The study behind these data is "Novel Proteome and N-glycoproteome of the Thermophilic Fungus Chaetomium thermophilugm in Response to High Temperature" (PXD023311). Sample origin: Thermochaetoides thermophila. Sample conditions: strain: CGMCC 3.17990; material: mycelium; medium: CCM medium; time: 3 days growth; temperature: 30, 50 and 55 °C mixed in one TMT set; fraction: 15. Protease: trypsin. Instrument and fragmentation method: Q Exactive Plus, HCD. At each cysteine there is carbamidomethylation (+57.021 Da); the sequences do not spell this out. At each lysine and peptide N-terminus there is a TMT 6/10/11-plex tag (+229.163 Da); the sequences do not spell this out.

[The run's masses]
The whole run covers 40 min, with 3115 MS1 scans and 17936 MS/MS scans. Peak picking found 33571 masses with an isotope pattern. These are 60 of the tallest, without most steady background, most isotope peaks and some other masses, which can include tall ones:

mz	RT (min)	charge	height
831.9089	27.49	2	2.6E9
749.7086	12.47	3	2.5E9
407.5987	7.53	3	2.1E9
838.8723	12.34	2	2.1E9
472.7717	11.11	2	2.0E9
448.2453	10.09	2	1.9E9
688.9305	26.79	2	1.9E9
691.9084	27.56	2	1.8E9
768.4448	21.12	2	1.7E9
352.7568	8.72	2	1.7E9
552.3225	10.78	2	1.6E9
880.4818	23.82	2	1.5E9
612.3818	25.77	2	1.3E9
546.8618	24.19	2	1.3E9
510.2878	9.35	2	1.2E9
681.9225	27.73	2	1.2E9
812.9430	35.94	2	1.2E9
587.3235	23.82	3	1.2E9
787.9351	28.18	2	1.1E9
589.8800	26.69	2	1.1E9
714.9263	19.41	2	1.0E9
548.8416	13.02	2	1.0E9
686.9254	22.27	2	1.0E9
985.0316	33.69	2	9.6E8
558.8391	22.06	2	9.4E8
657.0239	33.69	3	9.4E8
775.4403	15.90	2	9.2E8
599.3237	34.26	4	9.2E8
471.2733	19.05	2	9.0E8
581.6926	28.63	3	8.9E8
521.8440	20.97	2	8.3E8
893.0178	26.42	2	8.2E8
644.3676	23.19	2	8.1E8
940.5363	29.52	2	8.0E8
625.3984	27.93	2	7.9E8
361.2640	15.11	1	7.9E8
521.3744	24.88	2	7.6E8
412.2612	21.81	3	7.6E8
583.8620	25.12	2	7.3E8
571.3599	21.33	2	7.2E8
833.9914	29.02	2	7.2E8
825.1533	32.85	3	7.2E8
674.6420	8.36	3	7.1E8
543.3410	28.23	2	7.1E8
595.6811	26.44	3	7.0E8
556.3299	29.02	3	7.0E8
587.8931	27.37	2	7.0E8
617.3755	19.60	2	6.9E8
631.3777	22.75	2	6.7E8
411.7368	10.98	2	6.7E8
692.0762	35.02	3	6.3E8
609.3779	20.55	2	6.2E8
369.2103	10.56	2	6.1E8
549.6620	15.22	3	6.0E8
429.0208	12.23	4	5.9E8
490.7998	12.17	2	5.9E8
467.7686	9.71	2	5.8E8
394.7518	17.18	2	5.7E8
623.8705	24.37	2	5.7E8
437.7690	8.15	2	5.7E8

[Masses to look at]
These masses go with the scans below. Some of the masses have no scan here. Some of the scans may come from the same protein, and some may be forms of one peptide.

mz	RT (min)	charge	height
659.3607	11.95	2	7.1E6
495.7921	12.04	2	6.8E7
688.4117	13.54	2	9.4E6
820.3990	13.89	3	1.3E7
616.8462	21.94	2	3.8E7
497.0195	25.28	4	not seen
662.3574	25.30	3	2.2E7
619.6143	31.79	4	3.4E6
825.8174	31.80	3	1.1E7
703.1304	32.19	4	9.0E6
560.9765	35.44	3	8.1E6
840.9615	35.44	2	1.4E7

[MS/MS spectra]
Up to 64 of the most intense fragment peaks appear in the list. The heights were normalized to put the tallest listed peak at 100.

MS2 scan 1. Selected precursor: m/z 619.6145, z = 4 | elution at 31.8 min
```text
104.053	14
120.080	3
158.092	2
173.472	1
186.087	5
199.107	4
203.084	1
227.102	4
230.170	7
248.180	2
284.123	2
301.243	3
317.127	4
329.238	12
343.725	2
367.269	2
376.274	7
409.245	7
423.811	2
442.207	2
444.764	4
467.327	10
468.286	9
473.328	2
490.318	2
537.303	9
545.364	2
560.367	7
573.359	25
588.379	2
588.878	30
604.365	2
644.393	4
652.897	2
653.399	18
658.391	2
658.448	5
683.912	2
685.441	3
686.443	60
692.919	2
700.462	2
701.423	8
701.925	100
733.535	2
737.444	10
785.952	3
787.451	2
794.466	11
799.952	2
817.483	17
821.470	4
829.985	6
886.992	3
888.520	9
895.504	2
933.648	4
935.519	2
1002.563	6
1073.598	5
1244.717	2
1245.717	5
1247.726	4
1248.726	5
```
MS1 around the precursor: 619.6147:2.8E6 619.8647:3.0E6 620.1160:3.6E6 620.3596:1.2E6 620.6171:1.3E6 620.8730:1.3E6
Likeliest peptide: VPFIMANAPEGWSLKK, 99%
Peaks accounted for: 104.053 is immonium M; 120.080 is immonium F; 158.092 is internal-AN-CO; 186.087 is internal-AN; 199.107 is internal-PE-CO; 203.084 is internal-MA; 227.102 is internal-PE; 230.170 is cleaved tag; 284.123 is internal-PEG; 301.243 is a1; 317.127 is internal-MAN; 329.238 is b1; 367.269 is y2^2+; 376.274 is y1; 423.811 is y3^2+; 467.327 is y4^2+; 468.286 is y8^3+; 545.364 is a3; 560.367 is y5^2+; 573.359 is b3; 588.878 is y6^2+; 644.393 is y7-H2O^2+; 653.399 is y7^2+; 658.448 is a4; 686.443 is b4; 692.919 is y8-H2O^2+; 701.925 is y8^2+; 733.535 is y2; 737.444 is y9^2+; 785.952 is y10-NH3^2+; 794.466 is y10^2+; 817.483 is b5; 821.470 is y11-NH3^2+; 829.985 is y11^2+; 886.992 is y12-NH3^2+; 888.520 is b6; 895.504 is y12^2+; 933.648 is y4; 1002.563 is b7; 1073.598 is b8

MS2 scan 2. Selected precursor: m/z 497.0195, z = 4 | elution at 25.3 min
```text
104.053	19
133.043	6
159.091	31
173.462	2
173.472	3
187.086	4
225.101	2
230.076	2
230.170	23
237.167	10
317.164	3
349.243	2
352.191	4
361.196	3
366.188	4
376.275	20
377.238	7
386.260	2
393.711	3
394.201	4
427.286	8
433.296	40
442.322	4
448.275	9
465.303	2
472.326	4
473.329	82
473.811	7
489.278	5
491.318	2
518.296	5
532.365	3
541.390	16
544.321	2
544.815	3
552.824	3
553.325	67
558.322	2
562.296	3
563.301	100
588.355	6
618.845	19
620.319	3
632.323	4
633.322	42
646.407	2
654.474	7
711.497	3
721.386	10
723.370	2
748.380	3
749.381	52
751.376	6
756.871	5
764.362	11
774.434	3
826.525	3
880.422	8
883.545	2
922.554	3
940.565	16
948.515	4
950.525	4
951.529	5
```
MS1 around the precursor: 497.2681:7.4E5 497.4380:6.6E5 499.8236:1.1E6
Likeliest peptide: FADWMCKDPK, 99%
Peaks accounted for: 104.053 is immonium M; 133.043 is immonium C(cam); 159.091 is immonium W; 230.170 is cleaved tag; 237.167 is y2^2+; 349.243 is a1; 376.275 is y1; 377.238 is b1; 448.275 is b2; 473.329 is y2; 518.296 is internal-CK; 544.321 is y5-H2O^2+; 544.815 is y5-NH3^2+; 553.325 is y5^2+; 563.301 is b3; 588.355 is y3; 618.845 is y6^2+; 633.322 is internal-CKD; 721.386 is a4; 749.381 is b4; 756.871 is b8^2+; 764.362 is internal-MCKD; 880.422 is b5

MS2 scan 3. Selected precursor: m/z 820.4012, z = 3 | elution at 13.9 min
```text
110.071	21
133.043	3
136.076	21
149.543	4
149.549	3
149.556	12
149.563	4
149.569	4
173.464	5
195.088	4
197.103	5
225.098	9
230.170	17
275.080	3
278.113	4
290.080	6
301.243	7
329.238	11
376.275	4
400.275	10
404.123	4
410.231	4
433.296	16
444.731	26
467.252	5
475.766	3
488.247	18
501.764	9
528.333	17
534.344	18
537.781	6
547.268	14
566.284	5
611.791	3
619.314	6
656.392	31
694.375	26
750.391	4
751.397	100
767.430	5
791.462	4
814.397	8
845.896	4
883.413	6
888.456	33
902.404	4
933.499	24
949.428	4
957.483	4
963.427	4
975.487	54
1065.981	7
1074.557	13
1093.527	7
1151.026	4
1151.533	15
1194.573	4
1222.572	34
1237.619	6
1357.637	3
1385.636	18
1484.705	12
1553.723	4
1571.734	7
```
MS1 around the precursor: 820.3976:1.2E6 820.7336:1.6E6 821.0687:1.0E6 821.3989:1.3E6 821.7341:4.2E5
Likeliest peptide: VAQQYNCEYVSHGCTGK, 99%
Peaks accounted for: 110.071 is immonium H; 133.043 is immonium C(cam); 136.076 is immonium Y; 195.088 is internal-HG; 197.103 is internal-SH-CO; 225.098 is internal-SH; 230.170 is cleaved tag; 275.080 is internal-NC; 278.113 is internal-YN; 290.080 is internal-CE; 301.243 is a1; 329.238 is b1; 376.275 is y1; 400.275 is b2; 404.123 is internal-NCE; 433.296 is y2; 444.731 is y6^2+; 488.247 is y7^2+; 528.333 is b3; 534.344 is y3; 537.781 is y8^2+; 619.314 is y9^2+; 656.392 is b4; 694.375 is y4; 751.397 is y5; 814.397 is p-H2O^3+; 845.896 is b12-H2O^2+; 883.413 is b13^2+; 888.456 is y6; 902.404 is y13^2+; 933.499 is b6; 957.483 is y7-H2O; 963.427 is b14^2+; 975.487 is y7; 1065.981 is y16^2+; 1074.557 is y8; 1093.527 is b7; 1194.573 is a8; 1222.572 is b8; 1237.619 is y9; 1357.637 is a9; 1385.636 is b9; 1484.705 is b10; 1553.723 is b11-H2O; 1571.734 is b11

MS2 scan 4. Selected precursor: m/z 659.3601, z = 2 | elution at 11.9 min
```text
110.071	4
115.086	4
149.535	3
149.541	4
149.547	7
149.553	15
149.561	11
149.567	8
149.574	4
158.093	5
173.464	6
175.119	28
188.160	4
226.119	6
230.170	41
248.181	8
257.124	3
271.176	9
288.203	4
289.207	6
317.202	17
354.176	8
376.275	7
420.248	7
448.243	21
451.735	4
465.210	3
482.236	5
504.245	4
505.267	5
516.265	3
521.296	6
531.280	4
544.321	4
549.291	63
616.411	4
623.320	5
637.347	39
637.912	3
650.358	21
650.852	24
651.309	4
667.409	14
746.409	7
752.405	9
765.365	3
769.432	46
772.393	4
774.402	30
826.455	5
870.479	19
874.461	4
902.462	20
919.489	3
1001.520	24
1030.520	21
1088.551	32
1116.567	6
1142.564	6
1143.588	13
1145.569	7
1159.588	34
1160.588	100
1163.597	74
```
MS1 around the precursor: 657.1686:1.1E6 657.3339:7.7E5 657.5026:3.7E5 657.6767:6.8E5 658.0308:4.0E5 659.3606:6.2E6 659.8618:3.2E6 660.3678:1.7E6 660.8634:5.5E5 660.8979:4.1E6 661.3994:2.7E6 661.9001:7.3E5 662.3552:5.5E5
Likeliest peptide: SMTPQQQLR, 99%
Peaks accounted for: 158.093 is y1-NH3; 175.119 is y1; 226.119 is internal-PQ; 230.170 is cleaved tag; 257.124 is internal-QQ; 271.176 is y2-NH3; 288.203 is y2; 289.207 is a1; 317.202 is b1; 354.176 is internal-PQQ; 420.248 is a2; 448.243 is b2; 482.236 is internal-PQQQ; 521.296 is a3; 531.280 is b3-H2O; 544.321 is y4; 549.291 is b3; 650.358 is p-H2O^2+; 650.852 is p-NH3^2+; 746.409 is a5; 752.405 is y6-NH3; 769.432 is y6; 774.402 is b5; 870.479 is y7; 874.461 is a6; 902.462 is b6; 1001.520 is y8; 1030.520 is b7

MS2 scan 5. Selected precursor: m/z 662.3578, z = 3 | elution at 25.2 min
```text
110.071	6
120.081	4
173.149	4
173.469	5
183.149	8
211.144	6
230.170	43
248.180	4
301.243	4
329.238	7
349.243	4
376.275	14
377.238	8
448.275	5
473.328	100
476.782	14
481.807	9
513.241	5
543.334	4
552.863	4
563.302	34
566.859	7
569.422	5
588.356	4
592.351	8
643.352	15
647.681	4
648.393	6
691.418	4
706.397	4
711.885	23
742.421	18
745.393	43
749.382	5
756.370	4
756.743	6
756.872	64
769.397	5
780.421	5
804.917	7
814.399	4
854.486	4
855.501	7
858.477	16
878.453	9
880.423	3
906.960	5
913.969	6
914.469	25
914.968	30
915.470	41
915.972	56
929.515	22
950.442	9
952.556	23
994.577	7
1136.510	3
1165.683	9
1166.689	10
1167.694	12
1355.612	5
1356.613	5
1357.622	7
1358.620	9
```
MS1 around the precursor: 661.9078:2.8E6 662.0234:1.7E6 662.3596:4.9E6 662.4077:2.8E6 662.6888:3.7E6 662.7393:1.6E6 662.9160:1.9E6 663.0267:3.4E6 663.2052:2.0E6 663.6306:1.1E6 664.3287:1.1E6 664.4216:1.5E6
Same neutral mass as scan 2, at another charge and at about the same time. Shared peaks include that scan's b2, b3, b4, b5, b8^2+, y1, y2 and y3.
Likeliest peptide: FADWMCKDPK, 99%
Peaks accounted for: 120.081 is immonium F; 230.170 is cleaved tag; 349.243 is a1; 376.275 is y1; 377.238 is b1; 448.275 is b2; 473.328 is y2; 563.302 is b3; 588.356 is y3; 711.885 is y7^2+; 749.382 is b4; 756.872 is b8^2+; 769.397 is y8^2+; 804.917 is y9^2+; 880.423 is b5

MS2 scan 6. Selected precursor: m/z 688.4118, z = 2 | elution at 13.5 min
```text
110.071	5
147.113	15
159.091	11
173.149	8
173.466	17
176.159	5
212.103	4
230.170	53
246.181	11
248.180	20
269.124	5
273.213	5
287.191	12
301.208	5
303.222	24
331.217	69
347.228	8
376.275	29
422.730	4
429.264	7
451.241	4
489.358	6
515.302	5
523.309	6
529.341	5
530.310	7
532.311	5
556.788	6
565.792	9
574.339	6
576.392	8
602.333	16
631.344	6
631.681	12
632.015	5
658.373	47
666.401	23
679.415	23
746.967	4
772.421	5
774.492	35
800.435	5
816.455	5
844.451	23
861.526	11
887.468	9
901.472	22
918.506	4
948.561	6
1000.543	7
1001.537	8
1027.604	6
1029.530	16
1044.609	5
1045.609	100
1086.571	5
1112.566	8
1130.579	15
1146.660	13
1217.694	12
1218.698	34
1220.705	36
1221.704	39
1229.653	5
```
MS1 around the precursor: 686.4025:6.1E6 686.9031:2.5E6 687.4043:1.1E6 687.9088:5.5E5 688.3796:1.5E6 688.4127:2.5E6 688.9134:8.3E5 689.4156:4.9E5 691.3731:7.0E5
Likeliest peptide: TPSSPTSIK, 99%
Peaks accounted for: 230.170 is cleaved tag; 303.222 is a1; 331.217 is b1; 376.275 is y1; 489.358 is y2; 515.302 is b3; 523.309 is y8^2+; 574.339 is a4; 576.392 is y3; 602.333 is b4; 679.415 is p-H2O^2+; 774.492 is y5; 800.435 is b6; 861.526 is y6; 887.468 is b7; 948.561 is y7; 1000.543 is b8; 1027.604 is y8-H2O; 1045.609 is y8

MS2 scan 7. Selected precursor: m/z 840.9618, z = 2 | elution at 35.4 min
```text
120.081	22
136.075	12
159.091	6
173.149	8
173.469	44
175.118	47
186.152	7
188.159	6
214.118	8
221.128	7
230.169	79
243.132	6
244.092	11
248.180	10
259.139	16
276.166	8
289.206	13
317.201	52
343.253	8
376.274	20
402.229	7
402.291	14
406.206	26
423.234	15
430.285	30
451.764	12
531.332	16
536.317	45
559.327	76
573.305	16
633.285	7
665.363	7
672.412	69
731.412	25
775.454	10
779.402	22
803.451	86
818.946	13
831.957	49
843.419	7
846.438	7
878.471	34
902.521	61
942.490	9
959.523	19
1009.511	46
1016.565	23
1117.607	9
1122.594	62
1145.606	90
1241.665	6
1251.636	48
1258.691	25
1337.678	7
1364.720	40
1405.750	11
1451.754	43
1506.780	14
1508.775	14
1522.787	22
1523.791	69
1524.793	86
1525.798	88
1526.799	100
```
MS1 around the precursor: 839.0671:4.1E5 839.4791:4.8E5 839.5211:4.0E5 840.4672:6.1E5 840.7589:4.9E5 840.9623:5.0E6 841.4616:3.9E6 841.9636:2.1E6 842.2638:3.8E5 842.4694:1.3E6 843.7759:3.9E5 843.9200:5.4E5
Likeliest peptide: SLELMVNEIFTR, 99%
Peaks accounted for: 120.081 is immonium F; 175.118 is y1; 214.118 is internal-VN; 230.169 is cleaved tag; 243.132 is internal-LE; 244.092 is internal-NE; 259.139 is y2-NH3; 276.166 is y2; 289.206 is a1; 317.201 is b1; 402.291 is a2; 406.206 is y3-NH3; 423.234 is y3; 430.285 is b2; 531.332 is a3; 536.317 is y4; 559.327 is b3; 665.363 is y5; 672.412 is b4; 775.454 is a5; 779.402 is y6; 803.451 is b5; 831.957 is p-H2O^2+; 878.471 is y7; 902.521 is b6; 1009.511 is y8; 1016.565 is b7; 1117.607 is a8; 1122.594 is y9; 1145.606 is b8; 1241.665 is b9-NH3; 1251.636 is y10; 1258.691 is b9; 1364.720 is y11; 1405.750 is b10

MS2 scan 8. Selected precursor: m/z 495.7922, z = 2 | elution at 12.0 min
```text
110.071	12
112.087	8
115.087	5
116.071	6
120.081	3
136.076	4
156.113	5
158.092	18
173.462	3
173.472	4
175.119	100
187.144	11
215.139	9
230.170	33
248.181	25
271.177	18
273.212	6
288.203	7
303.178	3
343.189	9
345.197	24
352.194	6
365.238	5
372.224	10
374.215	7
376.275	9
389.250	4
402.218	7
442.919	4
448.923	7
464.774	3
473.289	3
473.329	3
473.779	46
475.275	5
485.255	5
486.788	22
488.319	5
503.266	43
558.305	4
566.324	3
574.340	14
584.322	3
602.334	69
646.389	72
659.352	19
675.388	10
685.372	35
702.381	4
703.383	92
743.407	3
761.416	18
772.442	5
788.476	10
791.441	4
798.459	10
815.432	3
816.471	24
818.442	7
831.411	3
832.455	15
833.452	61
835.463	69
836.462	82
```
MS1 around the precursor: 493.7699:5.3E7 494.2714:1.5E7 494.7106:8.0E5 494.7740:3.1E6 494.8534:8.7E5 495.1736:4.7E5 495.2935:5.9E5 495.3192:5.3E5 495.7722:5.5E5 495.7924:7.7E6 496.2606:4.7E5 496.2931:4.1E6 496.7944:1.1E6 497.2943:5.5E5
Likeliest peptide: DGTVTLR, 99%
Peaks accounted for: 112.087 is immonium R-NH3; 158.092 is y1-NH3; 175.119 is y1; 187.144 is internal-TL-CO; 215.139 is internal-TL; 230.170 is cleaved tag; 271.177 is y2-NH3; 288.203 is y2; 345.197 is b1; 372.224 is y3-NH3; 389.250 is y3; 402.218 is b2; 475.275 is a3; 485.255 is b3-H2O; 486.788 is p-H2O^2+; 488.319 is y4; 503.266 is b3; 574.340 is a4; 584.322 is b4-H2O; 602.334 is b4; 646.389 is y6; 675.388 is a5; 685.372 is b5-H2O; 703.383 is b5; 788.476 is a6; 798.459 is b6-H2O; 816.471 is b6

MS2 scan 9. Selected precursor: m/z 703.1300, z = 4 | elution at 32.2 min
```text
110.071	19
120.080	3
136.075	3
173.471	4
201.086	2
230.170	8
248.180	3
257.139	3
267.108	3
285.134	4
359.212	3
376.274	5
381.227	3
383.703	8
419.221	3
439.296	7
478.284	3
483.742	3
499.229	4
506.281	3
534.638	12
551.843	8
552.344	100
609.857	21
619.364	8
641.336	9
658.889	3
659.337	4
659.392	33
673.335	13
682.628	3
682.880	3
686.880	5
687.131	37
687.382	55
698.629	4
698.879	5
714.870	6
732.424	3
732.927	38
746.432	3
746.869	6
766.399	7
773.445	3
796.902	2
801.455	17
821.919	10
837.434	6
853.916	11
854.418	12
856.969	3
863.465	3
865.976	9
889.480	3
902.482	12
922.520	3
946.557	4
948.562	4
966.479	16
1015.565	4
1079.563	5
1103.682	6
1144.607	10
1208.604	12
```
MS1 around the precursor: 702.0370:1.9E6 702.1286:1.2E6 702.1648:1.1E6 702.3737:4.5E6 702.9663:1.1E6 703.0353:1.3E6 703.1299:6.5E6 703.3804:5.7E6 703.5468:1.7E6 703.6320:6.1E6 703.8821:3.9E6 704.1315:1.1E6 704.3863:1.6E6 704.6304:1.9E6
Likeliest peptide: EFLM(ox)AEIEHFVDPESGKK, 99%
Peaks accounted for: 110.071 is immonium H; 120.080 is immonium F; 201.086 is internal-AE; 230.170 is cleaved tag; 257.139 is internal-HF-CO; 267.108 is internal-EH; 285.134 is internal-HF; 359.212 is b1; 376.274 is y1; 439.296 is y4^2+; 478.284 is a2; 499.229 is internal-HFVD; 506.281 is b2; 534.638 is y10^3+; 552.344 is y6^2+; 609.857 is y7^2+; 619.364 is b3; 659.392 is y8^2+; 673.335 is b9^2+; 687.131 is p-CH4SO^4+; 687.382 is p-CH4SO^4+ iso1; 698.629 is p-H2O^4+; 698.879 is p-NH3^4+; 732.927 is y9^2+; 746.869 is b10^2+; 766.399 is b4; 801.455 is y10^2+; 837.434 is b5; 853.916 is b12^2+; 854.418 is b12^2+ iso1; 856.969 is y11-H2O^2+; 865.976 is y11^2+; 902.482 is b6-CH4SO; 922.520 is y12^2+; 966.479 is b6; 1015.565 is b7-CH4SO; 1079.563 is b7; 1103.682 is y6; 1144.607 is b8-CH4SO; 1208.604 is b8

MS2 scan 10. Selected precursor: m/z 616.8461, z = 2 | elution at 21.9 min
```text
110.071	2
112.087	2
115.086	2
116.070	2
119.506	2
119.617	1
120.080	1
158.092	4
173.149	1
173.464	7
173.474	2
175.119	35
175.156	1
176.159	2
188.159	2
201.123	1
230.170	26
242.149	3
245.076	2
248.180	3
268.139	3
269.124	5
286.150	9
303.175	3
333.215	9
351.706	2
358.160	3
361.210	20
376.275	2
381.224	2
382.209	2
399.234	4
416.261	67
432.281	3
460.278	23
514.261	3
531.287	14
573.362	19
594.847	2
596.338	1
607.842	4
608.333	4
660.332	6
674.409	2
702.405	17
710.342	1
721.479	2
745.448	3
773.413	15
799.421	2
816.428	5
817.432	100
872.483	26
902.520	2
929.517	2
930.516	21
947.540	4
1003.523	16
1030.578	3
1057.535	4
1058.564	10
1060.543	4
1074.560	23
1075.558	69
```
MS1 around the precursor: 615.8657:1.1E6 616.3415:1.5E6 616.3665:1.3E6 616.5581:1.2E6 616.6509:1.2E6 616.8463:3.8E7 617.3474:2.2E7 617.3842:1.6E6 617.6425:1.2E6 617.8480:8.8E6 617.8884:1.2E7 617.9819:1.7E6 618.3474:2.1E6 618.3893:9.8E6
Likeliest peptide: MVIEDLQR, 99%
Peaks accounted for: 112.087 is immonium R-NH3; 158.092 is y1-NH3; 175.119 is y1; 230.170 is cleaved tag; 242.149 is internal-LQ; 245.076 is internal-ED; 286.150 is y2-NH3; 303.175 is y2; 333.215 is a1; 358.160 is internal-IED; 361.210 is b1; 399.234 is y3-NH3; 416.261 is y3; 432.281 is a2; 460.278 is b2; 514.261 is y4-NH3; 531.287 is y4; 573.362 is b3; 607.842 is p-H2O^2+; 608.333 is p-NH3^2+; 660.332 is y5; 674.409 is a4; 702.405 is b4; 773.413 is y6; 799.421 is b5-H2O; 817.432 is b5; 872.483 is y7; 902.520 is a6; 930.516 is b6; 1030.578 is a7; 1058.564 is b7

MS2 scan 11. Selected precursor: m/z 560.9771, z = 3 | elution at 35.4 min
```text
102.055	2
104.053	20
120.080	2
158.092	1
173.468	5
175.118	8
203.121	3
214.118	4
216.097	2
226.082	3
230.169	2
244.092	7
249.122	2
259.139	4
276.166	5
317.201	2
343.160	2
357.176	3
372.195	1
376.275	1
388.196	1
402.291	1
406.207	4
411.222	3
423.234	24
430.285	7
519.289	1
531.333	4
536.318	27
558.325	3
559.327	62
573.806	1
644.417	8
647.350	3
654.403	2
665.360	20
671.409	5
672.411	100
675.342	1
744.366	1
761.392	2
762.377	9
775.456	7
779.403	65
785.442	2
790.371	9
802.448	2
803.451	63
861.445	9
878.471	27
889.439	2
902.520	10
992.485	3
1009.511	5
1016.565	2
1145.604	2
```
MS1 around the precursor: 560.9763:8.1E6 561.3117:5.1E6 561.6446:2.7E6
Same neutral mass as scan 7, at another charge and at about the same time. Shared peaks include scan 7's y1, y2, y3, y4, y5, y6, y7 and y8.
Likeliest peptide: SLELMVNEIFTR, 99%
Peaks accounted for: 102.055 is immonium E; 104.053 is immonium M; 120.080 is immonium F; 158.092 is y1-NH3; 175.118 is y1; 214.118 is internal-VN; 216.097 is internal-NE-CO; 226.082 is internal-NE-H2O; 230.169 is cleaved tag; 244.092 is internal-NE; 249.122 is internal-FT; 259.139 is y2-NH3; 276.166 is y2; 317.201 is b1; 343.160 is internal-VNE; 357.176 is internal-NEI; 402.291 is a2; 406.207 is y3-NH3; 423.234 is y3; 430.285 is b2; 519.289 is y4-NH3; 531.333 is a3; 536.318 is y4; 559.327 is b3; 644.417 is a4; 647.350 is y5-H2O; 654.403 is b4-H2O; 665.360 is y5; 672.411 is b4; 761.392 is y6-H2O; 762.377 is y6-NH3; 775.456 is a5; 779.403 is y6; 785.442 is b5-H2O; 803.451 is b5; 861.445 is y7-NH3; 878.471 is y7; 902.520 is b6; 992.485 is y8-NH3; 1009.511 is y8; 1016.565 is b7; 1145.604 is b8

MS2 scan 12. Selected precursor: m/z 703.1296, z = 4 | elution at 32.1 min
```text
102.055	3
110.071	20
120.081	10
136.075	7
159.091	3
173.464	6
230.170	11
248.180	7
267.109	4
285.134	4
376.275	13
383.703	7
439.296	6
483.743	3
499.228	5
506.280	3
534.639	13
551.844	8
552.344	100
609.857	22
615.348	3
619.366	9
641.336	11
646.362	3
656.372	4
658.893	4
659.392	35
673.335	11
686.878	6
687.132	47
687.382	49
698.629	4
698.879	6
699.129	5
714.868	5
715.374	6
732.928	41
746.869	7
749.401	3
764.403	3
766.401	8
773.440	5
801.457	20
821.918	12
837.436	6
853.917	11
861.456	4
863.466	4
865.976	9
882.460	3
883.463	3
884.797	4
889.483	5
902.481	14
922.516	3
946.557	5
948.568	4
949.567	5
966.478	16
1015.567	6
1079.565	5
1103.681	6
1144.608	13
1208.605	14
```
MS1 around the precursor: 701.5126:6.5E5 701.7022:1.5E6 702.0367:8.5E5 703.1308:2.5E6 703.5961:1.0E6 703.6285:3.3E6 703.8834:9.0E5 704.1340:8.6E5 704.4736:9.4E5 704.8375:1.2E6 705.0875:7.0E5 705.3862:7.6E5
The same precursor as scan 9 and at about the same time. Shared peaks include that scan's y6^2+, y7^2+, y8^2+, y9^2+, y10^2+, y10^3+, y11^2+ and y12^2+.
Likeliest peptide: EFLM(ox)AEIEHFVDPESGKK, 99%
Peaks accounted for: 102.055 is immonium E; 110.071 is immonium H; 120.081 is immonium F; 230.170 is cleaved tag; 267.109 is internal-EH; 285.134 is internal-HF; 376.275 is y1; 439.296 is y4^2+; 499.228 is internal-HFVD; 506.280 is b2; 534.639 is y10^3+; 552.344 is y6^2+; 609.857 is y7^2+; 615.348 is y12^3+; 619.366 is b3; 659.392 is y8^2+; 673.335 is b9^2+; 687.132 is p-CH4SO^4+; 687.382 is p-CH4SO^4+ iso1; 698.629 is p-H2O^4+; 698.879 is p-NH3^4+; 699.129 is p-NH3^4+ iso1; 732.928 is y9^2+; 746.869 is b10^2+; 766.401 is b4; 773.440 is b5-CH4SO; 801.457 is y10^2+; 837.436 is b5; 853.917 is b12^2+; 865.976 is y11^2+; 902.481 is b6-CH4SO; 922.516 is y12^2+; 966.478 is b6; 1015.567 is b7-CH4SO; 1079.565 is b7; 1103.681 is y6; 1144.608 is b8-CH4SO; 1208.605 is b8

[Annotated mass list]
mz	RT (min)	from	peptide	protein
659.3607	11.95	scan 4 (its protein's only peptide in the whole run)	SMTPQQQLR	Uncharacterized protein (G0S1Z6) (rests on one peptide)
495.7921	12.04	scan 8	DGTVTLR	glycine--tRNA ligase (G0S4S3)
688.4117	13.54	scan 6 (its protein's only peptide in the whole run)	TPSSPTSIK	K Homology domain-containing protein (G0S047) (rests on one peptide)
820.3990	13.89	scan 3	VAQQYNCEYVSHGCTGK	Argininosuccinate synthase (G0S254)
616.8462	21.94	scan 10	MVIEDLQR	Argininosuccinate synthase (G0S254)
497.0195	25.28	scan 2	FADWMCKDPK	glycine--tRNA ligase (G0S4S3)
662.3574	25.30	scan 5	FADWMCKDPK	glycine--tRNA ligase (G0S4S3)
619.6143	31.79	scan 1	VPFIMANAPEGWSLKK	2,3-bisphosphoglycerate-independent phosphoglycerate mutase (G0S293)
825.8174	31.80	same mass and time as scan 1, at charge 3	VPFIMANAPEGWSLKK	2,3-bisphosphoglycerate-independent phosphoglycerate mutase (G0S293)
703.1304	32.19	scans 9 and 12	EFLM(ox)AEIEHFVDPESGKK	glycine--tRNA ligase (G0S4S3)
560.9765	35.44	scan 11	SLELMVNEIFTR	Argininosuccinate synthase (G0S254)
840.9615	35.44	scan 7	SLELMVNEIFTR	Argininosuccinate synthase (G0S254)

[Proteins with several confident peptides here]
- Scans 2, 5, 8, 9 and 12: 3 peptides of glycine--tRNA ligase (CTHT_0023340, G0S4S3, Chaetomium thermophilum). These scans cover residues 92-101, 267-284 and 609-615 of its 664 residues.
- Scans 3, 7, 10 and 11: 3 peptides of Argininosuccinate synthase (CTHT_0016030, G0S254, Chaetomium thermophilum). These scans cover residues 84-91, 130-146 and 758-769 of its 981 residues.